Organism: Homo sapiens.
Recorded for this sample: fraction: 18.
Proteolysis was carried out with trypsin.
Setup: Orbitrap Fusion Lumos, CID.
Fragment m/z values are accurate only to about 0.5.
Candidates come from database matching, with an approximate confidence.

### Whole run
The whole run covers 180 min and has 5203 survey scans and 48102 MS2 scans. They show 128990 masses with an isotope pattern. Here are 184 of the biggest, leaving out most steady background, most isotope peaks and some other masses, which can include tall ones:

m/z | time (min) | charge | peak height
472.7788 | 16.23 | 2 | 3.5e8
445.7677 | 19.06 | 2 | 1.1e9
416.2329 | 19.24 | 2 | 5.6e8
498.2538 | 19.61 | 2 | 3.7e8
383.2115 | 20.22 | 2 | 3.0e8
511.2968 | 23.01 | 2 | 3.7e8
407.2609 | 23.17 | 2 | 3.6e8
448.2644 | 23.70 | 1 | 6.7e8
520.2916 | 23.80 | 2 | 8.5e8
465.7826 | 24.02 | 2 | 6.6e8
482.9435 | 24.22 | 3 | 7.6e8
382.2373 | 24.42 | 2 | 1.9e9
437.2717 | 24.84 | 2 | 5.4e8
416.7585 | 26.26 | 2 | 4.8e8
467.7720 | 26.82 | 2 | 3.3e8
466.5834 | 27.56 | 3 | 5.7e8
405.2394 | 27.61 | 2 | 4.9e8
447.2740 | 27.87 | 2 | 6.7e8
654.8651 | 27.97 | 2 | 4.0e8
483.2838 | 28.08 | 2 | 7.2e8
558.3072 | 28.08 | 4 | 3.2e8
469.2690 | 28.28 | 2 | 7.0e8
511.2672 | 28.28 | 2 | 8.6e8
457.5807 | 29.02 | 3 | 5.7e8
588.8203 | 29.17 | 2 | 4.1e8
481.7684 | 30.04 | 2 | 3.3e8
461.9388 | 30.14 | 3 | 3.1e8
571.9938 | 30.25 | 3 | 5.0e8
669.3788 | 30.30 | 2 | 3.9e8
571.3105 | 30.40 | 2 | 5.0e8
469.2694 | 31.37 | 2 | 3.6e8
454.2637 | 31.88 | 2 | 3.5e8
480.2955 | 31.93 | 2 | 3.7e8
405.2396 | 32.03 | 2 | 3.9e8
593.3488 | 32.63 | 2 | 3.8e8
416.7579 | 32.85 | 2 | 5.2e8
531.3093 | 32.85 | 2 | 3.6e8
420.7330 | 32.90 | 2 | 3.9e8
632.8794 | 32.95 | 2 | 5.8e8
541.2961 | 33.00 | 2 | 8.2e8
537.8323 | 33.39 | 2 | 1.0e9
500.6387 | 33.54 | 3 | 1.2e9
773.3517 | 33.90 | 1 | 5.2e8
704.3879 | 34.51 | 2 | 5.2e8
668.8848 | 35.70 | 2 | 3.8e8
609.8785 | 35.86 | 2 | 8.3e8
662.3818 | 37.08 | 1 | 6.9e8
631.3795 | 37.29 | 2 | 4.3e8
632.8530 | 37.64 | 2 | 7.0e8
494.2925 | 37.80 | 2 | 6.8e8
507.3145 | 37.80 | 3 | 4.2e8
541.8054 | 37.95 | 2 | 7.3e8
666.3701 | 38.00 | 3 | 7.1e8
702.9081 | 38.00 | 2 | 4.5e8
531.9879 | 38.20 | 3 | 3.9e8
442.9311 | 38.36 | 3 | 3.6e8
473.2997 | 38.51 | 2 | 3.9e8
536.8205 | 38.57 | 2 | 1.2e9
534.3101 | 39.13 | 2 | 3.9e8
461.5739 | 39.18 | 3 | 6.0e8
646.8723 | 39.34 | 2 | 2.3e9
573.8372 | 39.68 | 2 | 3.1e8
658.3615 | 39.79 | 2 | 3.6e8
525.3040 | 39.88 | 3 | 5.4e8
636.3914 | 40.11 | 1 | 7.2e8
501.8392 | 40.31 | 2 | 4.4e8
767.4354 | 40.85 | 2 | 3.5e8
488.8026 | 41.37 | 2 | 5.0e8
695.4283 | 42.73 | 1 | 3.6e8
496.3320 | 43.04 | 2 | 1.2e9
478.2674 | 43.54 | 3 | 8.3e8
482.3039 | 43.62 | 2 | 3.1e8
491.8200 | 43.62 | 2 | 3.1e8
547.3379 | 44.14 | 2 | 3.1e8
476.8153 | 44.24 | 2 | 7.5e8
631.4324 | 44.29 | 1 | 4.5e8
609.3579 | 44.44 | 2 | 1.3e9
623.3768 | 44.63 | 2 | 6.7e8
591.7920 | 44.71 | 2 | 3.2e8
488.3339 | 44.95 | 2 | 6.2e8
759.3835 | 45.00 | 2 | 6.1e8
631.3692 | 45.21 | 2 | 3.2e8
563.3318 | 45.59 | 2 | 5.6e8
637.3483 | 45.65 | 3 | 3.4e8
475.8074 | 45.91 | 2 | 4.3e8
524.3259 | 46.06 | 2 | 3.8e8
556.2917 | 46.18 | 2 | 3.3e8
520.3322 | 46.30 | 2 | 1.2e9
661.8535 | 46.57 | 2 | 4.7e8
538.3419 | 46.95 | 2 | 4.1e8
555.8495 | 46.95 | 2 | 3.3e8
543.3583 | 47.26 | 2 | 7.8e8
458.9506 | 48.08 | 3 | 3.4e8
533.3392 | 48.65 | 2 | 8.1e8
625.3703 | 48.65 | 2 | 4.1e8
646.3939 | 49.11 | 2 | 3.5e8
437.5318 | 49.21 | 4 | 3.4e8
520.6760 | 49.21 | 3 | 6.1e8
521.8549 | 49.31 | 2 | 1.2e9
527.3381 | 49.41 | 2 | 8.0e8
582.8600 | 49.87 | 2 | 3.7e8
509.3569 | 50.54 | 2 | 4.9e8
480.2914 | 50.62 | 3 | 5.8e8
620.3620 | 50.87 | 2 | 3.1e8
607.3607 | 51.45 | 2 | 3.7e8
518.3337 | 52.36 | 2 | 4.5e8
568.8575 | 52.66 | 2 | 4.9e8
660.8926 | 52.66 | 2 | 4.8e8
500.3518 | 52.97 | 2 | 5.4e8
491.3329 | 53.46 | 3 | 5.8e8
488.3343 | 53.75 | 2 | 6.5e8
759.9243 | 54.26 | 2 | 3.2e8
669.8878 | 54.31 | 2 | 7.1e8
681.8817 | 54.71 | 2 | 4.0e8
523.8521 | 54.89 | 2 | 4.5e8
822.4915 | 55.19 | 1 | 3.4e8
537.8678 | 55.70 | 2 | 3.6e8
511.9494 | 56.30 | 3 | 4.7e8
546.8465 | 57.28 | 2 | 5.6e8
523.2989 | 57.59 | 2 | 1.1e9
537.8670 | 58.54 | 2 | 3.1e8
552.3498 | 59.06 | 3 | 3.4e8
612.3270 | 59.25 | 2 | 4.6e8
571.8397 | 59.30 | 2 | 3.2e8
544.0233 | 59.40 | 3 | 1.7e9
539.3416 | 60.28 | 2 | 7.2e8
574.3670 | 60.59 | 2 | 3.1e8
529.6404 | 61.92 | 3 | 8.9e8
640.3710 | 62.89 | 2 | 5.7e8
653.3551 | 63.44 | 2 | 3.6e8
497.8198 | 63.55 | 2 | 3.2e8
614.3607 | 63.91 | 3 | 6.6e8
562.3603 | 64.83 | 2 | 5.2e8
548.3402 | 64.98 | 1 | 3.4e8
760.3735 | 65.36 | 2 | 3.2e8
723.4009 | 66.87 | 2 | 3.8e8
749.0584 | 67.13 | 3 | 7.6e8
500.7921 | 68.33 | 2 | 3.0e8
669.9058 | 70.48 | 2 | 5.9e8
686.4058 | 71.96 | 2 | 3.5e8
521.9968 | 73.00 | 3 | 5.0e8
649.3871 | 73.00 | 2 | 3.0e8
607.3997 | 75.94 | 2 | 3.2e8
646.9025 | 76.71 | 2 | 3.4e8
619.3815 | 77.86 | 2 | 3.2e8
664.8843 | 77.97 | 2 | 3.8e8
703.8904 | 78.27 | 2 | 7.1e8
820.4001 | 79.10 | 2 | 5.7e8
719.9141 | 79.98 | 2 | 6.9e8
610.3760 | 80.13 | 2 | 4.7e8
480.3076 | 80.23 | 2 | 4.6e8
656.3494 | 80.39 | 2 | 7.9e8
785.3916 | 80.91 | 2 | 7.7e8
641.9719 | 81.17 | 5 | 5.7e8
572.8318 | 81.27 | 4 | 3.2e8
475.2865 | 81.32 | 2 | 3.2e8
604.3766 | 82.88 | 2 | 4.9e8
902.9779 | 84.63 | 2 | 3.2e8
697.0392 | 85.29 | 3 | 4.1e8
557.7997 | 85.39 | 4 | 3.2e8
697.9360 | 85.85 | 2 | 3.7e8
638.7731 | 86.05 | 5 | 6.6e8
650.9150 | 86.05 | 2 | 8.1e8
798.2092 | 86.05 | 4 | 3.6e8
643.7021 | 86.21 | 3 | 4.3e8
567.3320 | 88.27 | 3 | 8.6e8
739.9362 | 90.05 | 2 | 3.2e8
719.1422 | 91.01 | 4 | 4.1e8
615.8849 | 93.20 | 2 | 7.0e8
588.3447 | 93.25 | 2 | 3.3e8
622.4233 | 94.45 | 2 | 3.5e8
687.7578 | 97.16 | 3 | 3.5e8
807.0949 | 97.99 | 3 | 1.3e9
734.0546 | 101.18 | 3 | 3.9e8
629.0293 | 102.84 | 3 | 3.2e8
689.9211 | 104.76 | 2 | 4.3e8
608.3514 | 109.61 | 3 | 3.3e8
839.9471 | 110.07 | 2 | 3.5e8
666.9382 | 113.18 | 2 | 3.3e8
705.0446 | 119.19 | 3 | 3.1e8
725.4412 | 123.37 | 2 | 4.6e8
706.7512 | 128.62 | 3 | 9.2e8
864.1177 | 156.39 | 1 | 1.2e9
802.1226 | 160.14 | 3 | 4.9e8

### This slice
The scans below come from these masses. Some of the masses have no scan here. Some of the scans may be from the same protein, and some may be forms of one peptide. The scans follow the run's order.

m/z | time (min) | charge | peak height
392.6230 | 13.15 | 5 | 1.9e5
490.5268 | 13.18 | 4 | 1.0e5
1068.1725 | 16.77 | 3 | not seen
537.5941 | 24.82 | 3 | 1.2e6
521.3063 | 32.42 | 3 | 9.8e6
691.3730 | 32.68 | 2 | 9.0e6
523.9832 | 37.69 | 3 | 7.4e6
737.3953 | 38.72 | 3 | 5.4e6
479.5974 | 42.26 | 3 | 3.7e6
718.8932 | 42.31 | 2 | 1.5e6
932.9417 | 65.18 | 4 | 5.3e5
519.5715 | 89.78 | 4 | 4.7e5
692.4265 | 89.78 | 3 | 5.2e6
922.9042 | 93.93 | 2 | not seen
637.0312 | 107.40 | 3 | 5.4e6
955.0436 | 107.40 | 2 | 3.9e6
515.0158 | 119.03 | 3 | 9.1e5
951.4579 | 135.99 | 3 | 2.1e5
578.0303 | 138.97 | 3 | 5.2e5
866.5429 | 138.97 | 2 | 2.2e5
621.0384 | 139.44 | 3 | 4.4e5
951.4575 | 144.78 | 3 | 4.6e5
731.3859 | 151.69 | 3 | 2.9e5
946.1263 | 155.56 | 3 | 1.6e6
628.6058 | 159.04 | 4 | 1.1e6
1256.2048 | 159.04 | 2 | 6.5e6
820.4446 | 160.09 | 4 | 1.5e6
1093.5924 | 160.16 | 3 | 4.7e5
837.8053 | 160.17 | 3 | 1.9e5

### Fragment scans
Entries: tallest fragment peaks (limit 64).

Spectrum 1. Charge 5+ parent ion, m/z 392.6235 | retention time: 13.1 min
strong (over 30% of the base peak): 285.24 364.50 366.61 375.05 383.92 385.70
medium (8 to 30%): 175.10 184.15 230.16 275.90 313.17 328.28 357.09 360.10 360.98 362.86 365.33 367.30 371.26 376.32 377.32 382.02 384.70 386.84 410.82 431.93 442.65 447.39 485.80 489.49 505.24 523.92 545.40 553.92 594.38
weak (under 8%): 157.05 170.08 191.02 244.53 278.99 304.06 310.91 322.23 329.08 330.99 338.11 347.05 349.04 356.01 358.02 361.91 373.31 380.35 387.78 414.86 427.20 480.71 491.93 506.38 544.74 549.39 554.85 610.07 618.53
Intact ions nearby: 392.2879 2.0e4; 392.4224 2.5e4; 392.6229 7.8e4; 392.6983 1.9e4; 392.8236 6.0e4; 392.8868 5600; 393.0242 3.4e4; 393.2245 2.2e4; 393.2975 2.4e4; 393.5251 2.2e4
Top hit: (+229.16)-HK(+229.16)EEDK(+229.16)NSER (99%)
Peak identities: y1 = 175.10 | b1++ = 184.15 | y2 = 304.06 | b2++ = 362.86 | b5+++ = 366.61 | b1 = 367.30 | y5++ = 431.93 | y6++ = 489.49 | y4 = 505.24 | y4 M+1 = 506.38 | b5++ = 549.39 | y7++ = 553.92 | y8++ = 618.53

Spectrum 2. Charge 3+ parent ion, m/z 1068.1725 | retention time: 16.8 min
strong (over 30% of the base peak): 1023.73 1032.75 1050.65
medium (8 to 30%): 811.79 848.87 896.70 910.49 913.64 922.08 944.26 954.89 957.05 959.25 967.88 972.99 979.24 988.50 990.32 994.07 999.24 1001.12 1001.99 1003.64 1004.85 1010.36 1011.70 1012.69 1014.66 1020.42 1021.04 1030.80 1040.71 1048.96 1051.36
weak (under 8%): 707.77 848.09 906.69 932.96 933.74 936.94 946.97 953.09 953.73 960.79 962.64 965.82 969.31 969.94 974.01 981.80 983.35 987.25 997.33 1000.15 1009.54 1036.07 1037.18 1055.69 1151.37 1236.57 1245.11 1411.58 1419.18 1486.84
Top hit: not identified

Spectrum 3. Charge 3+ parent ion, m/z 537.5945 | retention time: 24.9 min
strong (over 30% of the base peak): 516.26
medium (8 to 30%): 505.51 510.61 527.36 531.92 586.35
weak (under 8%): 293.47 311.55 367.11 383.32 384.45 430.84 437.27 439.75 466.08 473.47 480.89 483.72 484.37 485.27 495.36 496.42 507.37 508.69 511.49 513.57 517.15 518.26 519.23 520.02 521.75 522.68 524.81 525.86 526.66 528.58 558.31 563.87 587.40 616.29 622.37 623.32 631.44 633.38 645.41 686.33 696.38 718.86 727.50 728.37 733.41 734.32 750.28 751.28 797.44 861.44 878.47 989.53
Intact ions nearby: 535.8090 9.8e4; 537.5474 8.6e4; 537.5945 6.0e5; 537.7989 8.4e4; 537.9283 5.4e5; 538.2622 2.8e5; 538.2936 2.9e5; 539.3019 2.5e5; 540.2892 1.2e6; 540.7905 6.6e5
Top hit: (+229.16)-NGNAFQQHYM(+15.99)R (99%)
Peak identities: precursor-H2O+++ = 531.92 | a4 = 558.31 | b8++ = 563.87 | b4 = 586.35 | b4 M+1 = 587.40 | y4 = 622.37 | y4 M+1 = 623.32 | b10++ = 718.86 | b5 = 733.41 | b5 M+1 = 734.32 | y5 = 750.28 | y5 M+1 = 751.28 | b6 = 861.44 | y6 = 878.47 | b7 = 989.53

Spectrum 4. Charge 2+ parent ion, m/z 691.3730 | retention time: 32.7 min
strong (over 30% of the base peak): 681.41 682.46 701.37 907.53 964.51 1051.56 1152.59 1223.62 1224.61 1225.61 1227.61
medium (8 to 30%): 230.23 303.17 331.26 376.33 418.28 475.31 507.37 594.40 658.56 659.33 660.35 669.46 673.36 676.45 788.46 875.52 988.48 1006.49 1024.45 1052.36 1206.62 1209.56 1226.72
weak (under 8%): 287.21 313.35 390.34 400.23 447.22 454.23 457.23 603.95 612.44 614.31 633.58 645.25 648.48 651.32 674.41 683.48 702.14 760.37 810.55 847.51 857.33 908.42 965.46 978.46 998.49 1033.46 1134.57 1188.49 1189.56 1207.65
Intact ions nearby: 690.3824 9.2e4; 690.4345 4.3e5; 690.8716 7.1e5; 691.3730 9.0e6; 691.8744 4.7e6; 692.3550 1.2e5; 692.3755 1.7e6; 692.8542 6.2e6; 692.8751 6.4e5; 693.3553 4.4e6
Top hit: (+229.16)-TSGPESSMK(+229.16) (99%)
Peak identities: a1 = 303.17 | b1 = 331.26 | y1 = 376.33 | a2 = 390.34 | b2-H2O = 400.23 | b2 = 418.28 | a3 = 447.22 | y6++ = 454.23 | b3-H2O = 457.23 | b3 = 475.31 | y2 = 507.37 | y3 = 594.40 | y4 = 681.41 | precursor-H2O++ = 682.46 | b5 = 701.37 | a6 = 760.37 | b6 = 788.46 | y5 = 810.55 | a7 = 847.51 | b7 = 875.52 | y6 = 907.53 | y6 M+1 = 908.42 | y7 = 964.51 | y7 M+1 = 965.46 | a8 = 978.46 | b8-H2O = 988.48 | b8 = 1006.49 | y8 = 1051.56 | y8 M+1 = 1052.36

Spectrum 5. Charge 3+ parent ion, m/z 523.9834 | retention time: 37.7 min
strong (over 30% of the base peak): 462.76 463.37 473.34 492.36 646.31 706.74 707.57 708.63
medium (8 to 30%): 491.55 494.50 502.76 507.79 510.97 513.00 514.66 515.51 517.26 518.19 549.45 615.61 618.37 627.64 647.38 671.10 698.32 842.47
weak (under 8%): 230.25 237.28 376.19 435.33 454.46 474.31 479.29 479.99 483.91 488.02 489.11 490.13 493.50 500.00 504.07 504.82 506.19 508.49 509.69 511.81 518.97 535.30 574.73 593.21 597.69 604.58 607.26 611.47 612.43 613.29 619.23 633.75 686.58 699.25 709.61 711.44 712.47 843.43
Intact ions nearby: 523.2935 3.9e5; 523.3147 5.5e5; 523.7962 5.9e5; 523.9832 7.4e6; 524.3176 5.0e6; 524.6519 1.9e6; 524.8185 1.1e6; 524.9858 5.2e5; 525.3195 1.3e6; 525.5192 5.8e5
Top hit: (+229.16)-SAEEPVVRPK(+229.16) (99%)
Peak identities: y1 = 376.19 | y6++ = 462.76 | y2 = 473.34 | y2 M+1 = 474.31 | b3 = 517.26 | precursor-H2O+++ = 518.19 | b8++ = 549.45 | a4 or y9-H2O++ = 618.37 | y9++ = 627.64 | b4 = 646.31 | b4 M+1 = 647.38 | b6 = 842.47 | b6 M+1 = 843.43

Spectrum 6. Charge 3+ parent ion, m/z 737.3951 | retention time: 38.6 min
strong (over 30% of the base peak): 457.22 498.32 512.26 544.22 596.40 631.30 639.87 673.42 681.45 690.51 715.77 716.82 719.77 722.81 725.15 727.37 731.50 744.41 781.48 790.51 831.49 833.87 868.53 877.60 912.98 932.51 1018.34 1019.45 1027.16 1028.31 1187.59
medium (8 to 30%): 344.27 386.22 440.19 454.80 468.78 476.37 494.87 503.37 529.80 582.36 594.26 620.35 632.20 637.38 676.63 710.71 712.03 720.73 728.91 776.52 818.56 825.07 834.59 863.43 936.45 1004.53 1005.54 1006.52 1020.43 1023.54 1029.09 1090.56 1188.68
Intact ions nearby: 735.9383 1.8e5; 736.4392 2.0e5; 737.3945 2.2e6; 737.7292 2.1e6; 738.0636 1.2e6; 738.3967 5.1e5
Top hit: (+229.16)-RPPGPTTSPASTSLSSPGQR (99%)
Peak identities: b1 = 386.22 | y4-NH3 = 440.19 | y4 = 457.22 | b7++ = 468.78 | b8++ = 512.26 | y5 = 544.22 | y12++ = 594.26 | b10++ = 596.40 | b4-NH3 = 620.35 | y6 = 631.30 | y6 M+1 = 632.20 | b4 = 637.38 | b11++ = 639.87 | b12++ = 690.51 | precursor-H2O+++ = 731.50 | y7 = 744.41 | b14++ = 790.51 | b6-NH3 = 818.56 | b15-H2O++ = 825.07 | y8 = 831.49 | b15++ = 833.87 | b16++ = 877.60 | y19++ = 912.98 | y9 = 932.51 | b7 = 936.45 | b8-NH3 = 1006.52 | b19++ = 1018.34 | y10 = 1019.45 | y10 M+1 = 1020.43 | b8 = 1023.54 | y11 = 1090.56 | y12 = 1187.59 | y12 M+1 = 1188.68

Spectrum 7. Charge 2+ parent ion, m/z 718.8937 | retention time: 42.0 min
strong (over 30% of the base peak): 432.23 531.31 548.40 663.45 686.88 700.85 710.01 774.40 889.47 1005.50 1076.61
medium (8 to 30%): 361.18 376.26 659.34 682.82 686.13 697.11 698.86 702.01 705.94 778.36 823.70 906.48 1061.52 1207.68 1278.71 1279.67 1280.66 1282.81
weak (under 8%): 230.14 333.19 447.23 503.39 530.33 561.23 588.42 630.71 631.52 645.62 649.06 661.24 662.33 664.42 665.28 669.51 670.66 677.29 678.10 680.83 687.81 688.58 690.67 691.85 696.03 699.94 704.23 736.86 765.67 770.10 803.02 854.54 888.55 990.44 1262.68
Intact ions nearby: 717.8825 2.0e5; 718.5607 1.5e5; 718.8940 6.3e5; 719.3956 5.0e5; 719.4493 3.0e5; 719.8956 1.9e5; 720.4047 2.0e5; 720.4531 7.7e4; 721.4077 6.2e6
Top hit: (+229.16)-MAVQDDTAK(+229.16) (99%)
Peak identities: a1 = 333.19 | b1 = 361.18 | y1 = 376.26 | b2 = 432.23 | y2 = 447.23 | y3-H2O = 530.33 | b3 = 531.31 | y3 = 548.40 | b4 = 659.34 | y4 = 663.45 | y4 M+1 = 664.42 | precursor-H2O++ = 710.01 | b5 = 774.40 | y5 = 778.36 | y6-H2O = 888.55 | b6 = 889.47 | y6 = 906.48 | b7 = 990.44 | y7 = 1005.50 | b8 = 1061.52 | y8 = 1076.61

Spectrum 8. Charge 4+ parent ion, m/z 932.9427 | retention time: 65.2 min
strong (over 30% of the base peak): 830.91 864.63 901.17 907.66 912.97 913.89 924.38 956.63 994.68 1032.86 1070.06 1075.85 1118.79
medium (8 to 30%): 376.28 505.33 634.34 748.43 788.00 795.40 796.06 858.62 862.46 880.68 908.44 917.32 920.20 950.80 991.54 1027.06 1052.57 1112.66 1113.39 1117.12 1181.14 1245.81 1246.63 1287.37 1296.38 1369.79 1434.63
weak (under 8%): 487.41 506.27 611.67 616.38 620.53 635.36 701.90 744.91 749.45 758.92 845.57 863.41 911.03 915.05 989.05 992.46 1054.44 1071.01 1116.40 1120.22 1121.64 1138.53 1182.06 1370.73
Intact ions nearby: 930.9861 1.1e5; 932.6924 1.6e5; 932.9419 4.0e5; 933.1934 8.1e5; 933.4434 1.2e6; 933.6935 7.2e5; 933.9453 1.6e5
Top hit: (+229.16)-WTHDK(+229.16)YQGDGIVEDEEETM(+15.99)ENNEEK(+229.16) (99%)
Peak identities: y1 = 376.28 | y2 = 505.33 | y2 M+1 = 506.27 | y3-H2O = 616.38 | y3 = 634.34 | y3 M+1 = 635.36 | y4 = 748.43 | b16+++ = 788.00 | b9++ = 795.40 | b17+++ = 830.91 | y5-NH3 = 845.57 | y5 = 862.46 | y5 M+1 = 863.41 | b18+++ = 864.63 | b11++ = 880.68 | b20+++ = 956.63 | y6 = 991.54 | y6 M+1 = 992.46 | b13++ or b21+++ = 994.68 | b22+++ = 1032.86 | b23+++ = 1075.85 | b24+++ = 1118.79 | y7-NH3 = 1121.64 | y7 = 1138.53 | b16++ = 1181.14 | b17++ = 1245.81 | b18-H2O++ = 1287.37 | b18++ = 1296.38 | b19++ = 1369.79 | b20++ = 1434.63

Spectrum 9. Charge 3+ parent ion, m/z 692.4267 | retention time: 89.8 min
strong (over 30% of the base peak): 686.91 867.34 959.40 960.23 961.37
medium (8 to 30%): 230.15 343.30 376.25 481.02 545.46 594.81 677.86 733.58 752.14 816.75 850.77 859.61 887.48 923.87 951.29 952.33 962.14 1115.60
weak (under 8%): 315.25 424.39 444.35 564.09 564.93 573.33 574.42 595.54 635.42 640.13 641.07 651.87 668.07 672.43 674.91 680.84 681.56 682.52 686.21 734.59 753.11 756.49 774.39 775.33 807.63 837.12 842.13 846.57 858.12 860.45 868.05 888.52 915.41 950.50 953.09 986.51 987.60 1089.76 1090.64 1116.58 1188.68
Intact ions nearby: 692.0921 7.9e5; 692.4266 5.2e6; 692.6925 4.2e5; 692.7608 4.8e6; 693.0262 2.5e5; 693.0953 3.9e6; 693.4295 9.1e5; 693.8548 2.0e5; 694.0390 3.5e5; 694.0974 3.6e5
Top hit: (+229.16)-ITENSIVENLK(+229.16)K(+229.16) (99%)
Peak identities: a1 = 315.25 | b1 = 343.30 | y1 = 376.25 | y4++ = 481.02 | y5++ or a3 = 545.46 | b3 = 573.33 | y6++ = 594.81 | y2 = 733.58 | y2 M+1 = 734.59 | y9++ = 752.14 | b5-H2O = 756.49 | b5 = 774.39 | b5 M+1 = 775.33 | y10++ = 816.75 | y3 = 846.57 | b11++ = 850.77 | y11++ = 867.34 | b6 = 887.48 | b6 M+1 = 888.52 | b7 = 986.51 | b7 M+1 = 987.60 | y5 = 1089.76 | y5 M+1 = 1090.64 | b8 = 1115.60 | b8 M+1 = 1116.58 | y6 = 1188.68

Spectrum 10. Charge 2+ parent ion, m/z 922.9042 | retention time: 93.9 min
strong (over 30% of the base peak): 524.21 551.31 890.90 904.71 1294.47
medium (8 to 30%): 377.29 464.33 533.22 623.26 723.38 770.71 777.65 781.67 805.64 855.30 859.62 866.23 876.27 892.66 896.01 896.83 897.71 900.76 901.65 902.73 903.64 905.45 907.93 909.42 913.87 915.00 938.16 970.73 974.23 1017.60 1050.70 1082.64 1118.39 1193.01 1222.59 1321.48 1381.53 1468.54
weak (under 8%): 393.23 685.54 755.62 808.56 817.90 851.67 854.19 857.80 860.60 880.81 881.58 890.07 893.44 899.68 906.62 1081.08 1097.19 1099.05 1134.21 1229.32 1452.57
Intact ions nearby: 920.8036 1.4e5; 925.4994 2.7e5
Top hit: (+229.16)-YASPEM(+15.99)C(+47.98)FVFSDR (85%); alternatively none of these (15%)
Peak identities: y3 = 377.29 | b1 = 393.23 | b2 = 464.33 | y4 = 524.21 | b3-H2O = 533.22 | b3 = 551.31 | y5 = 623.26 | precursor-H2O++ = 913.87 | b8 = 1222.59 | y10 = 1294.47 | b9 = 1321.48 | y11 = 1381.53 | y12 = 1452.57 | b10 = 1468.54

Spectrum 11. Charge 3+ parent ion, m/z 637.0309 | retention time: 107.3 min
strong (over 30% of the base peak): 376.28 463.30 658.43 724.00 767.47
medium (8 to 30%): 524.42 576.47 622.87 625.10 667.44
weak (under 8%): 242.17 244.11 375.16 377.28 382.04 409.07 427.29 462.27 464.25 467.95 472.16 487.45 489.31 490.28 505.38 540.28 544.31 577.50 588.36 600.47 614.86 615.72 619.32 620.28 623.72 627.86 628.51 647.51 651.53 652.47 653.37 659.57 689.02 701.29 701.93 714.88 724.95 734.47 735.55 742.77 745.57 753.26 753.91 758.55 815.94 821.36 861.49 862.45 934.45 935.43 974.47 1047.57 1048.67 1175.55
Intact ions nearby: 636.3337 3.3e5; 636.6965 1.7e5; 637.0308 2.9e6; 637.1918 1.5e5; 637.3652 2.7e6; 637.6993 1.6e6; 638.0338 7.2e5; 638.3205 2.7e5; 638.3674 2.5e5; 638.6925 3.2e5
Top hit: (+229.16)-SQNFDILQSAISK(+229.16) (99%)
Peak identities: y1 = 376.28 | y1 M+1 = 377.28 | y2 = 463.30 | y2 M+1 = 464.25 | b6++ = 467.95 | b7++ = 524.42 | y3 = 576.47 | y3 M+1 = 577.50 | b8++ = 588.36 | b9-H2O++ = 622.87 | y4 = 647.51 | b10-H2O++ = 658.43 | b11-H2O++ = 714.88 | b11++ = 724.00 | y5 = 734.47 | y5 M+1 = 735.55 | b12-H2O++ = 758.55 | b12++ = 767.47 | b5 = 821.36 | b6 = 934.45 | b6 M+1 = 935.43 | b7 = 1047.57 | b7 M+1 = 1048.67

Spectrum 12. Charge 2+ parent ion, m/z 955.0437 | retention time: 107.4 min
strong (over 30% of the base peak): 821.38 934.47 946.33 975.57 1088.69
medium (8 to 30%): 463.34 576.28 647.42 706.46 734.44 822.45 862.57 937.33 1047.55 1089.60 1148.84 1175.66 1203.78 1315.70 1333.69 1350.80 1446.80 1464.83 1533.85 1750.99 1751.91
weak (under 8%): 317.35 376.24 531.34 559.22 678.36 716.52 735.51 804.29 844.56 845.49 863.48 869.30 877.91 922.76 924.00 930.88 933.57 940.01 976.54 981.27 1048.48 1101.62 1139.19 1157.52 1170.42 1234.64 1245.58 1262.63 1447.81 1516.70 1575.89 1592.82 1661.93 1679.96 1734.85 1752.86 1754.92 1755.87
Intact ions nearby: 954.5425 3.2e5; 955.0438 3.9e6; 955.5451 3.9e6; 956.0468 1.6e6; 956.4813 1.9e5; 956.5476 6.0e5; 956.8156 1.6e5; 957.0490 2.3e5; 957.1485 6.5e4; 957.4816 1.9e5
Same neutral mass as scan 11, in a different charge state and at about the same time. Recurring here: that scan's b5, b6, b7, y1, y2, y3, y4 and y5.
Top hit: (+229.16)-SQNFDILQSAISK(+229.16) (99%)
Peak identities: b1 = 317.35 | y1 = 376.24 | y2 = 463.34 | a3 = 531.34 | b3 = 559.22 | y3 = 576.28 | y4 = 647.42 | a4 = 678.36 | b4 = 706.46 | y5-H2O = 716.52 | y5 = 734.44 | y5 M+1 = 735.51 | b5-NH3 = 804.29 | b5 = 821.38 | b5 M+1 = 822.45 | y6-H2O = 844.56 | y6-NH3 = 845.49 | y6 = 862.57 | y6 M+1 = 863.48 | b6 = 934.47 | precursor-H2O++ = 946.33 | y7 = 975.57 | y7 M+1 = 976.54 | b7 = 1047.55 | b7 M+1 = 1048.48 | y8 = 1088.69 | y8 M+1 = 1089.60 | b8-H2O = 1157.52 | b8 = 1175.66 | y9 = 1203.78 | a9 = 1234.64 | b9-NH3 = 1245.58 | b9 = 1262.63 | b10-H2O = 1315.70 | b10 = 1333.69 | y10 = 1350.80 | b11 = 1446.80 | y11 = 1464.83 | b12-NH3 = 1516.70 | b12 = 1533.85 | y12-NH3 = 1575.89 | y12 = 1592.82

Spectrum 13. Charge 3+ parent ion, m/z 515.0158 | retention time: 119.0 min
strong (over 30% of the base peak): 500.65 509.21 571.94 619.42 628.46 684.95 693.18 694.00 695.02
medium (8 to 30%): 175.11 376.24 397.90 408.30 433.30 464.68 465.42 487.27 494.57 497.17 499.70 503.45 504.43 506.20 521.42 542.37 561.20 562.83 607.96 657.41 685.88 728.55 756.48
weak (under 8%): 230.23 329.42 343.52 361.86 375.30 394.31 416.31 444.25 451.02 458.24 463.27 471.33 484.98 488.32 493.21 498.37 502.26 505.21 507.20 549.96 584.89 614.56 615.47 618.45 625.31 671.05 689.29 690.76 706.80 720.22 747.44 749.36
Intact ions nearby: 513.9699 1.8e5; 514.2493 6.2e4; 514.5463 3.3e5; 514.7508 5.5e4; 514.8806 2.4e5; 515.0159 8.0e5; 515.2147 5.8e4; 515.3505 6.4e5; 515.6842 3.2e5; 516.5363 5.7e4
Top hit: (+229.16)-VK(+229.16)ELLTLIR (99%)
Peak identities: y1 = 175.11 | b1 = 329.42 | b3++ = 408.30 | b4++ = 464.68 | y4 = 502.26 | precursor-H2O+++ = 509.21 | b5++ = 521.42 | b6-H2O++ = 562.83 | b6++ = 571.94 | y8++ = 607.96 | b7-H2O++ = 619.42 | b7++ = 628.46 | b8++ = 684.95 | y6 = 728.55

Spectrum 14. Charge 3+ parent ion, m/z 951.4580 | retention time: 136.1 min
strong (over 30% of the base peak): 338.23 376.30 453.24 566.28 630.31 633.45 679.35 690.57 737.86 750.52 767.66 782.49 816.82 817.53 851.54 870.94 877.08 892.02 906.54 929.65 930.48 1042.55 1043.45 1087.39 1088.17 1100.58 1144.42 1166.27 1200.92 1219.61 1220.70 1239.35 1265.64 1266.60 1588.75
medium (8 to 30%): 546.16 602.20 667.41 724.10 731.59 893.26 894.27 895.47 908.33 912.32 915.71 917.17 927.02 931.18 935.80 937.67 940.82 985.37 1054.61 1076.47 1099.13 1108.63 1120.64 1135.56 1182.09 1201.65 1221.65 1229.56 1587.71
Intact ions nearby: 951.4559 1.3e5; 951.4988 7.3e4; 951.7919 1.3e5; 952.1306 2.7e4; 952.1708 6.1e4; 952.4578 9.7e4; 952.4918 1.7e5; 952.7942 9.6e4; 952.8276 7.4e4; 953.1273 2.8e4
Top hit: (+229.16)-NYQFFIGENMNPDGM(+15.99)VALLDYR (95%)
Peak identities: y2 = 338.23 | y3 = 453.24 | y4 = 566.28 | y11++ = 633.45 | y5 = 679.35 | y12++ = 690.57 | y6 = 750.52 | b4 = 782.49 | b6 = 1042.55 | b6 M+1 = 1043.45 | b17++ = 1087.39 | b18++ = 1144.42 | b19++ = 1200.92 | y11 = 1265.64 | y11 M+1 = 1266.60 | b11 = 1587.71

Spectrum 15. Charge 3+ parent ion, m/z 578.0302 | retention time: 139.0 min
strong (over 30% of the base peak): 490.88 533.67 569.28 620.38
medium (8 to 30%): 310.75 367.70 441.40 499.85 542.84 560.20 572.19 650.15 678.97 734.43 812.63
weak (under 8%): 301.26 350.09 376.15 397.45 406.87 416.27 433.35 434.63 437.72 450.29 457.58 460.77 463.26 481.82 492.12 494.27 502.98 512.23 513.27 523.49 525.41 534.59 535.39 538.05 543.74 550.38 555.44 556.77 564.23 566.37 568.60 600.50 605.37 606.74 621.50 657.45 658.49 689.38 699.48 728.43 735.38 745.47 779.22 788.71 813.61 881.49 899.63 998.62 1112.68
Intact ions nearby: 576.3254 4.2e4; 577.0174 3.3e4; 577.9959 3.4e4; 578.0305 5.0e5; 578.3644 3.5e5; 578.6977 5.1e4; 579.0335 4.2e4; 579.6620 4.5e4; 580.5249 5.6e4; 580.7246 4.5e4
Top hit: (+229.16)-IGSVLISVNPFK(+229.16) (99%)
Peak identities: y3++ = 310.75 | y4++ = 367.70 | y1 = 376.15 | b7-H2O++ = 441.40 | y6++ = 460.77 | b8-H2O++ = 490.88 | b8++ = 499.85 | precursor-H2O+++ = 572.19 | y3 = 620.38 | y3 M+1 = 621.50 | b11++ = 678.97 | b5 = 699.48 | y4 = 734.43 | y4 M+1 = 735.38 | b6 = 812.63 | b6 M+1 = 813.61 | b7 = 899.63 | b8 = 998.62 | b9 = 1112.68

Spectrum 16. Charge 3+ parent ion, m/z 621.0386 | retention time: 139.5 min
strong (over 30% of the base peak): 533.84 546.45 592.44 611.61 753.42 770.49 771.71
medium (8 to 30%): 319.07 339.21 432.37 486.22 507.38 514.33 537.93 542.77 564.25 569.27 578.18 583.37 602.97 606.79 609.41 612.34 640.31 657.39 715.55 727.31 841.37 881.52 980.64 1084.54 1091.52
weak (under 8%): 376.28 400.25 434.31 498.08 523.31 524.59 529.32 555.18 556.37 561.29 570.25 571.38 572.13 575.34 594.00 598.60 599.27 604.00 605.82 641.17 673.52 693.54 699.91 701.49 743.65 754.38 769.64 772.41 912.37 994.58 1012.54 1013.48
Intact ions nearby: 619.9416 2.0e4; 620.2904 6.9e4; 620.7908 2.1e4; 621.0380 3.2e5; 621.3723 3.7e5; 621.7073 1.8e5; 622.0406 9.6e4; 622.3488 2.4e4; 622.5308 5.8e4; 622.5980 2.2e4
Top hit: (+229.16)-WLAGLPLQLAHLGSR (99%)
Peak identities: y3 = 319.07 | y4 or y8-H2O++ = 432.37 | b2 = 529.32 | y10++ = 546.45 | y5 = 569.27 | y5 M+1 = 570.25 | y11++ = 602.97 | b9++ = 611.61 | y6 = 640.31 | y6 M+1 = 641.17 | b4 = 657.39 | b11++ = 715.55 | y7 = 753.42 | y7 M+1 = 754.38 | b5 = 770.49 | y8 = 881.52 | b7 = 980.64 | y9 = 994.58 | y10 = 1091.52

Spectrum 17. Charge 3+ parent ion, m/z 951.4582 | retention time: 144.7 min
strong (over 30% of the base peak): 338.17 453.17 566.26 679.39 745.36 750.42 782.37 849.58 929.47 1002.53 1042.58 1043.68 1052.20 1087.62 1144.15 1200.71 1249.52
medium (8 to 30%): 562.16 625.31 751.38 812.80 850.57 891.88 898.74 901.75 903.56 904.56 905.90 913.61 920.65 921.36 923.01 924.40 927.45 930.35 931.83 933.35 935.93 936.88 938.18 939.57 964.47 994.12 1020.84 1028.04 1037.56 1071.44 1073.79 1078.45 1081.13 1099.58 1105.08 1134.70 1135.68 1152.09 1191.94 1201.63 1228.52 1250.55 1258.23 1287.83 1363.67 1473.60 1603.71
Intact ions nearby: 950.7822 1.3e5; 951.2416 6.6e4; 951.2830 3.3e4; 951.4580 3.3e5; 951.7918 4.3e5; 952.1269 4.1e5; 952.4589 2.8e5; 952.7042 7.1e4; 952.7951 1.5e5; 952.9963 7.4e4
Same precursor as scan 14, but 9 min later. A modification may sit on another residue here, which would move the fragments between the two sites. Shared peaks include scan 14's b17++, b18++, b19++, y2, y3, y4, y5 and y6.
Top hit: (+229.16)-NYQFFIGENM(+15.99)NPDGMVALLDYR (99%)
Peak identities: y2 = 338.17 | y3 = 453.17 | y4 = 566.26 | y11++ = 625.31 | y5 = 679.39 | b10++ = 745.36 | y6 = 750.42 | y6 M+1 = 751.38 | b4 = 782.37 | y14++ = 812.80 | y7 = 849.58 | y7 M+1 = 850.57 | y16++ = 905.90 | b5 = 929.47 | b5 M+1 = 930.35 | b14++ = 936.88 | b15++ = 1002.53 | y9 = 1037.56 | b6 = 1042.58 | b6 M+1 = 1043.68 | b16++ = 1052.20 | b17-H2O++ = 1078.45 | b17++ = 1087.62 | b7 = 1099.58 | b18++ = 1144.15 | b19++ = 1200.71 | b8 = 1228.52 | y11 = 1249.52 | y11 M+1 = 1250.55 | b20++ = 1258.23 | y12 = 1363.67 | b11 = 1603.71

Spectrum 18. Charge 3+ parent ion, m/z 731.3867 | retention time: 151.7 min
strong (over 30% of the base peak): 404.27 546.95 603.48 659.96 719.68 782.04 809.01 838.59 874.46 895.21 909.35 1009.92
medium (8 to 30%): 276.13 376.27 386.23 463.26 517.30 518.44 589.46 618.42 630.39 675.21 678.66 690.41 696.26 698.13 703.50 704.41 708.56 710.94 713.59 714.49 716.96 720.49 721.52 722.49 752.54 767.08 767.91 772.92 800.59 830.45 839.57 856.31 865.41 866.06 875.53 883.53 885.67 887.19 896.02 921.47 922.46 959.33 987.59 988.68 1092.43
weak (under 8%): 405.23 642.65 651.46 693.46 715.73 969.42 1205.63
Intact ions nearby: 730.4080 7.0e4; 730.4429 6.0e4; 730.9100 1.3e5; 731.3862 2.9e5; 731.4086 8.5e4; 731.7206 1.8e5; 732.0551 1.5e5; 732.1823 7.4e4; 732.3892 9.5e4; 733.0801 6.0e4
Top hit: (+229.16)-SM(+15.99)GEGTINGLLDELLQTR (90%)
Peak identities: y2 = 276.13 | y3-H2O = 386.23 | y3 = 404.27 | y3 M+1 = 405.23 | y4 = 517.30 | y4 M+1 = 518.44 | b9++ = 546.95 | b10++ = 603.48 | y5 = 630.39 | b11++ = 659.96 | b12-H2O++ = 708.56 | b13-H2O++ = 772.92 | b13++ = 782.04 | b14++ = 838.59 | y16++ = 865.41 | y7 = 874.46 | y7 M+1 = 875.53 | b15++ = 895.21 | b7 = 921.47 | b7 M+1 = 922.46 | b16++ = 959.33 | y8-H2O = 969.42 | y8 = 987.59 | y8 M+1 = 988.68 | b17++ = 1009.92 | b9 = 1092.43 | b10 = 1205.63

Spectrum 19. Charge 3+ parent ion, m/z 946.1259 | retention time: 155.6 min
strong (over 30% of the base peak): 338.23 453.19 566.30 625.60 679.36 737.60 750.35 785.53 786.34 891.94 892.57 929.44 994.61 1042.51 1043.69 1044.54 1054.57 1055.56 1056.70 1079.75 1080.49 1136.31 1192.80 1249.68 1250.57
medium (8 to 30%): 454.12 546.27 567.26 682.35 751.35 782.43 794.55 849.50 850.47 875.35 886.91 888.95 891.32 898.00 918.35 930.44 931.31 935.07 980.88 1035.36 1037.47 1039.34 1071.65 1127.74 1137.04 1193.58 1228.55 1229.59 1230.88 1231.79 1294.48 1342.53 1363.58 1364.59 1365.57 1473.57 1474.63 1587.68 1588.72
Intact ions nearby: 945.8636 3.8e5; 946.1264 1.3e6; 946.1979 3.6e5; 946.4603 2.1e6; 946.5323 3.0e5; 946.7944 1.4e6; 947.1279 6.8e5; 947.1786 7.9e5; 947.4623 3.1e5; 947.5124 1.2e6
Against scan 14, the neutral mass is about 16.00 Da lighter. Shared peaks include that scan's b4, b6, b11, y2, y3, y4, y5 and y6. Moved by the same mass, divided by the ion's charge: that scan's b17++ to 1079.75, b18++ to 1136.31, b19++ to 1192.80, y11 to 1249.68, y11++ to 625.60.
Top hit: (+229.16)-NYQFFIGENMNPDGMVALLDYR (99%)
Peak identities: y2 = 338.23 | y3 = 453.19 | y3 M+1 = 454.12 | y4 = 566.30 | y4 M+1 = 567.26 | y11++ = 625.60 | y5 = 679.36 | y12++ = 682.35 | y6 = 750.35 | y6 M+1 = 751.35 | b4 = 782.43 | b11-H2O++ = 785.53 | b11++ = 794.55 | y7 = 849.50 | y16-H2O++ = 888.95 | b13-H2O++ = 891.32 | y16++ = 898.00 | b5 = 929.44 | b5 M+1 = 930.44 | b15++ = 994.61 | y9 = 1037.47 | b6 = 1042.51 | b6 M+1 = 1043.69 | b17++ = 1079.75 | b18++ = 1136.31 | b19++ = 1192.80 | b8 = 1228.55 | y11 = 1249.68 | y11 M+1 = 1250.57 | b9 = 1342.53 | y12 = 1363.58 | b10 = 1473.57 | b11 = 1587.68 | b11 M+1 = 1588.72

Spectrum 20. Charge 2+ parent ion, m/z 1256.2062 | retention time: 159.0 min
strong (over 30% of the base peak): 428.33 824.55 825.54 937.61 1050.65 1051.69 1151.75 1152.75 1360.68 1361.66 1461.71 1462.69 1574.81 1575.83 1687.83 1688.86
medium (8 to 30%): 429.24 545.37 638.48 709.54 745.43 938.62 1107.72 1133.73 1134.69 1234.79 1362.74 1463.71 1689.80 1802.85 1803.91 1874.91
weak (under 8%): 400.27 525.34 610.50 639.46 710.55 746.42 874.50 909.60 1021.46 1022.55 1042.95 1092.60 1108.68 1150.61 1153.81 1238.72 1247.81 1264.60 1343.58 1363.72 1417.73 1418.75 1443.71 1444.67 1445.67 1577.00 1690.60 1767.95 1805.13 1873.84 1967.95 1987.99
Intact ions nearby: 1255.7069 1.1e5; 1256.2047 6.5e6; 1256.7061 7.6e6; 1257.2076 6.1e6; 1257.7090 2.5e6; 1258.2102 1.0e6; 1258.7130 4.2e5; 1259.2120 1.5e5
Top hit: (+229.16)-VVPLADIITPNQFEAELLSGR (99%)
Peak identities: a2 = 400.27 | b2 = 428.33 | b2 M+1 = 429.24 | b3 = 525.34 | y5 = 545.37 | a4 = 610.50 | b4 = 638.48 | b4 M+1 = 639.46 | b5 = 709.54 | y7 = 745.43 | y7 M+1 = 746.42 | b6 = 824.55 | b6 M+1 = 825.54 | y8 = 874.50 | a7 = 909.60 | b7 = 937.61 | b7 M+1 = 938.62 | y9 = 1021.46 | b8 = 1050.65 | b8 M+1 = 1051.69 | b9-H2O = 1133.73 | b9-H2O M+1 = 1134.69 | b9 = 1151.75 | b9 M+1 = 1152.75 | y12-NH3 = 1343.58 | y12 = 1360.68 | y13-H2O = 1443.71 | y13-NH3 = 1444.67 | y13-NH3 M+1 = 1445.67 | y13 = 1461.71 | y14 = 1574.81 | y15 = 1687.83 | y16 = 1802.85 | y17 = 1873.84

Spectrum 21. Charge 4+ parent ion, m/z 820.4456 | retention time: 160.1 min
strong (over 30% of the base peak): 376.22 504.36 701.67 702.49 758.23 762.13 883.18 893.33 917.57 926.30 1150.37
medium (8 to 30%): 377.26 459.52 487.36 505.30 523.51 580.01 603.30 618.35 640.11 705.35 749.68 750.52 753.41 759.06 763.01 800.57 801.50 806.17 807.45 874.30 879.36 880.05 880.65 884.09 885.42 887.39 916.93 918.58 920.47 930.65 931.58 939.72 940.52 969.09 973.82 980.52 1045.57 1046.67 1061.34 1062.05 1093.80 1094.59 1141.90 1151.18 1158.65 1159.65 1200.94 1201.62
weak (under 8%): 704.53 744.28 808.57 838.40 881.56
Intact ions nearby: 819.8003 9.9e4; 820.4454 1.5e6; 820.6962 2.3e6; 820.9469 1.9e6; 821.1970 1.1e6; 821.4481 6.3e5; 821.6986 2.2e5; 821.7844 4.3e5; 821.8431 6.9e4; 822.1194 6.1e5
Top hit: (+229.16)-FAGLSLVQLNELLEDEGQLTEM(+15.99)VQK(+229.16) (99%)
Peak identities: y1 = 376.22 | b3-H2O or y2-NH3 = 487.36 | y2 = 504.36 | y3 = 603.30 | b4 = 618.35 | y10++ = 704.53 | b5 = 705.35 | y4 = 750.52 | b12++ = 758.23 | y11++ = 762.13 | y5 = 879.36 | y13++ = 883.18 | b7 = 917.57 | b7 M+1 = 918.58 | y14++ = 939.72 | y6 = 980.52 | b8 = 1045.57 | b8 M+1 = 1046.67 | y16++ = 1061.34 | b18++ = 1093.80 | b19++ = 1150.37 | b9 = 1158.65 | b9 M+1 = 1159.65 | b20++ = 1200.94

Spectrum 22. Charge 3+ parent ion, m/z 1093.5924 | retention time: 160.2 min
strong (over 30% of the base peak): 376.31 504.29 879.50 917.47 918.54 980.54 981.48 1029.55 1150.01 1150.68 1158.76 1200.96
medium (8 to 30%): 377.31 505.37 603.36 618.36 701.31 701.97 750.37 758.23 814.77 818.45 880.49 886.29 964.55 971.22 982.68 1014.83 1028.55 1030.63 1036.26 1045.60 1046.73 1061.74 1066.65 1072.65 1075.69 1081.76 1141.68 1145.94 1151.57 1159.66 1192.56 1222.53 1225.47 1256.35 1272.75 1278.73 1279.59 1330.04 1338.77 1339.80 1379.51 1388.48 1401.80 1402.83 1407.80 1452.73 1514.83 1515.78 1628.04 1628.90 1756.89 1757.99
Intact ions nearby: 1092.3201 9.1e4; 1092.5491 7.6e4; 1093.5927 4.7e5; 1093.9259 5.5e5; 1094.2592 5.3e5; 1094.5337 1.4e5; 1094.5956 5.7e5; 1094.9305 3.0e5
The same neutral mass as scan 21, at another charge and at about the same time. Recurring here: that scan's b19++, b20++, y1, y2, y3, y4, y5 and y6.
Top hit: (+229.16)-FAGLSLVQLNELLEDEGQLTEM(+15.99)VQK(+229.16) (99%)
Peak identities: y1 = 376.31 | y2 = 504.29 | y3 = 603.36 | b4 = 618.36 | y4 = 750.37 | b12++ = 758.23 | b13++ = 814.77 | b6 = 818.45 | y5 = 879.50 | y5 M+1 = 880.49 | b7 = 917.47 | y6 = 980.54 | y6 M+1 = 981.48 | b8-NH3 = 1028.55 | b17++ = 1029.55 | b8 = 1045.60 | b8 M+1 = 1046.73 | y7-H2O = 1075.69 | b9-NH3 = 1141.68 | b19++ = 1150.01 | b9 = 1158.76 | b9 M+1 = 1159.66 | b20++ = 1200.96 | b21-H2O++ = 1256.35 | b10 = 1272.75 | y9 = 1278.73 | y9 M+1 = 1279.59 | b22++ = 1338.77 | b23++ = 1388.48 | b11 = 1401.80 | b11 M+1 = 1402.83 | y10 = 1407.80 | b24++ = 1452.73 | b12 = 1514.83 | b12 M+1 = 1515.78 | b13 = 1628.04 | b14 = 1756.89 | b14 M+1 = 1757.99

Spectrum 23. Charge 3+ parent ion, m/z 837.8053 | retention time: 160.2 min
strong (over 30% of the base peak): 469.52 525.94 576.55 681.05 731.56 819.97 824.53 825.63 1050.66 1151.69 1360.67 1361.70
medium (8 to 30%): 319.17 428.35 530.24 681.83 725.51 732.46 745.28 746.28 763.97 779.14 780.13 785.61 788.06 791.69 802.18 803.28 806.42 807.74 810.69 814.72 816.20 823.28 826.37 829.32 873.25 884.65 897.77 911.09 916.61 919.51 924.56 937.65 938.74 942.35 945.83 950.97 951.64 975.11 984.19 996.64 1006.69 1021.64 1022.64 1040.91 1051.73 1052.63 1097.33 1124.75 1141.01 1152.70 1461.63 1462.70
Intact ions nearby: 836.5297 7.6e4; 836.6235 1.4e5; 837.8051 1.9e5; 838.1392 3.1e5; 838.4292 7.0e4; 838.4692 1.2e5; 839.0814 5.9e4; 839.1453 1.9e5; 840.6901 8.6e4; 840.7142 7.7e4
Same neutral mass as scan 20, in a different charge state. Recurring here: scan 20's b2, b6, b8, b9, y7, y9, y12 and y13.
Top hit: (+229.16)-VVPLADIITPNQFEAELLSGR (90%)
Peak identities: y3 = 319.17 | b2 = 428.35 | b7++ = 469.52 | b8++ = 525.94 | b9++ = 576.55 | y12++ = 681.05 | y13++ = 731.56 | y7 = 745.28 | b12++ = 746.28 | y14++ = 788.06 | b6-H2O = 806.42 | b13-H2O++ = 810.69 | b13++ = 819.97 | b6 = 824.53 | b6 M+1 = 825.63 | b15++ or b7-H2O = 919.51 | y17++ or b7 = 937.65 | b16-H2O++ = 975.11 | b16++ = 984.19 | y9 = 1021.64 | a8 = 1022.64 | b17++ = 1040.91 | b8 = 1050.66 | b8 M+1 = 1051.73 | b18++ = 1097.33 | b9 = 1151.69 | b9 M+1 = 1152.70 | y12 = 1360.67 | y12 M+1 = 1361.70 | y13 = 1461.63

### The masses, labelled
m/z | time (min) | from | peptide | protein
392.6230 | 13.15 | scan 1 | (+229.16)-HK(+229.16)EEDK(+229.16)NSER | BCLAF1
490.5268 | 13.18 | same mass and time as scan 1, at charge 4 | (+229.16)-HK(+229.16)EEDK(+229.16)NSER | BCLAF1
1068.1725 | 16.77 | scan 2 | unassigned | -
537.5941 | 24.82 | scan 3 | (+229.16)-NGNAFQQHYM(+15.99)R | POGZ
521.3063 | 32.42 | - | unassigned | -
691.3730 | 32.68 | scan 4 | (+229.16)-TSGPESSMK(+229.16) | POGZ
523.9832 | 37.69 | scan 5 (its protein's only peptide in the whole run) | (+229.16)-SAEEPVVRPK(+229.16) | PJA1 (rests on one peptide)
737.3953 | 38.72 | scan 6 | (+229.16)-RPPGPTTSPASTSLSSPGQR | PLCB3
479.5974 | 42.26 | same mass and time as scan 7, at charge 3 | (+229.16)-MAVQDDTAK(+229.16) | PLCB3
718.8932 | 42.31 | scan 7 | (+229.16)-MAVQDDTAK(+229.16) | PLCB3
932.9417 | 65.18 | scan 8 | (+229.16)-WTHDK(+229.16)YQGDGIVEDEEETM(+15.99)ENNEEK(+229.16) | BCLAF1
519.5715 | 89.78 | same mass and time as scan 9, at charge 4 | (+229.16)-ITENSIVENLK(+229.16)K(+229.16) | MYO1E
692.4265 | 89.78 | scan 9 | (+229.16)-ITENSIVENLK(+229.16)K(+229.16) | MYO1E
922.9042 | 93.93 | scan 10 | (+229.16)-YASPEM(+15.99)C(+47.98)FVFSDR | ADSL
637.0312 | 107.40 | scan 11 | (+229.16)-SQNFDILQSAISK(+229.16) | TEX10
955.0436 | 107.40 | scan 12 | (+229.16)-SQNFDILQSAISK(+229.16) | TEX10
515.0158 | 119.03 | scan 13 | (+229.16)-VK(+229.16)ELLTLIR | ACOX1
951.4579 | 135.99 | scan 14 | (+229.16)-NYQFFIGENMNPDGM(+15.99)VALLDYR | TPT1
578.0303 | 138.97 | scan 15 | (+229.16)-IGSVLISVNPFK(+229.16) | MYO1E (or a close relative)
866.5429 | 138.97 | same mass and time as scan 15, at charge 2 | (+229.16)-IGSVLISVNPFK(+229.16) | MYO1E (or a close relative)
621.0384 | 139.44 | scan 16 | (+229.16)-WLAGLPLQLAHLGSR | TEX10
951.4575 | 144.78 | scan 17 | (+229.16)-NYQFFIGENM(+15.99)NPDGMVALLDYR | TPT1
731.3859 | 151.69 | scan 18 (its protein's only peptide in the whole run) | (+229.16)-SM(+15.99)GEGTINGLLDELLQTR | CARD16 (or a close relative) (rests on one peptide)
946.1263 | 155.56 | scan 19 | (+229.16)-NYQFFIGENMNPDGMVALLDYR | TPT1
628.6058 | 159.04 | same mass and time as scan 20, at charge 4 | (+229.16)-VVPLADIITPNQFEAELLSGR | PDXK
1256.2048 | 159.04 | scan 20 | (+229.16)-VVPLADIITPNQFEAELLSGR | PDXK
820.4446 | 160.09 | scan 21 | (+229.16)-FAGLSLVQLNELLEDEGQLTEM(+15.99)VQK(+229.16) | VPS37B
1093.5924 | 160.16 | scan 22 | (+229.16)-FAGLSLVQLNELLEDEGQLTEM(+15.99)VQK(+229.16) | VPS37B
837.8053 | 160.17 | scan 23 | (+229.16)-VVPLADIITPNQFEAELLSGR | PDXK

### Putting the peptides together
- Scans 1 and 8: 2 peptides of Bcl-2-associated transcription factor 1 (BCLAF1, Q9NYF8). These scans cover residues 478-487 and 887-911 of its 920 residues.
- Scans 3 and 4: 2 peptides of Pogo transposable element with ZNF domain (POGZ, Q7Z3K3). These scans cover residues 351-359 and 630-640 of its 1410 residues.
- Scans 6 and 7: 2 peptides of 1-phosphatidylinositol 4,5-bisphosphate phosphodiesterase beta-3 (PLCB3, Q01970). These scans cover residues 121-129 and 919-938 of its 1234 residues.
- Scans 9 and 15: 2 peptides of Unconventional myosin-Ie (MYO1E, Q12965). These scans cover residues 30-41 and 52-63 of its 1108 residues. 1 of the peptides could also come from a close relative.
- Scans 11, 12 and 16: 2 peptides of Testis-expressed protein 10 (TEX10, Q9NXF1). These scans cover residues 551-565 and 747-759 of its 929 residues.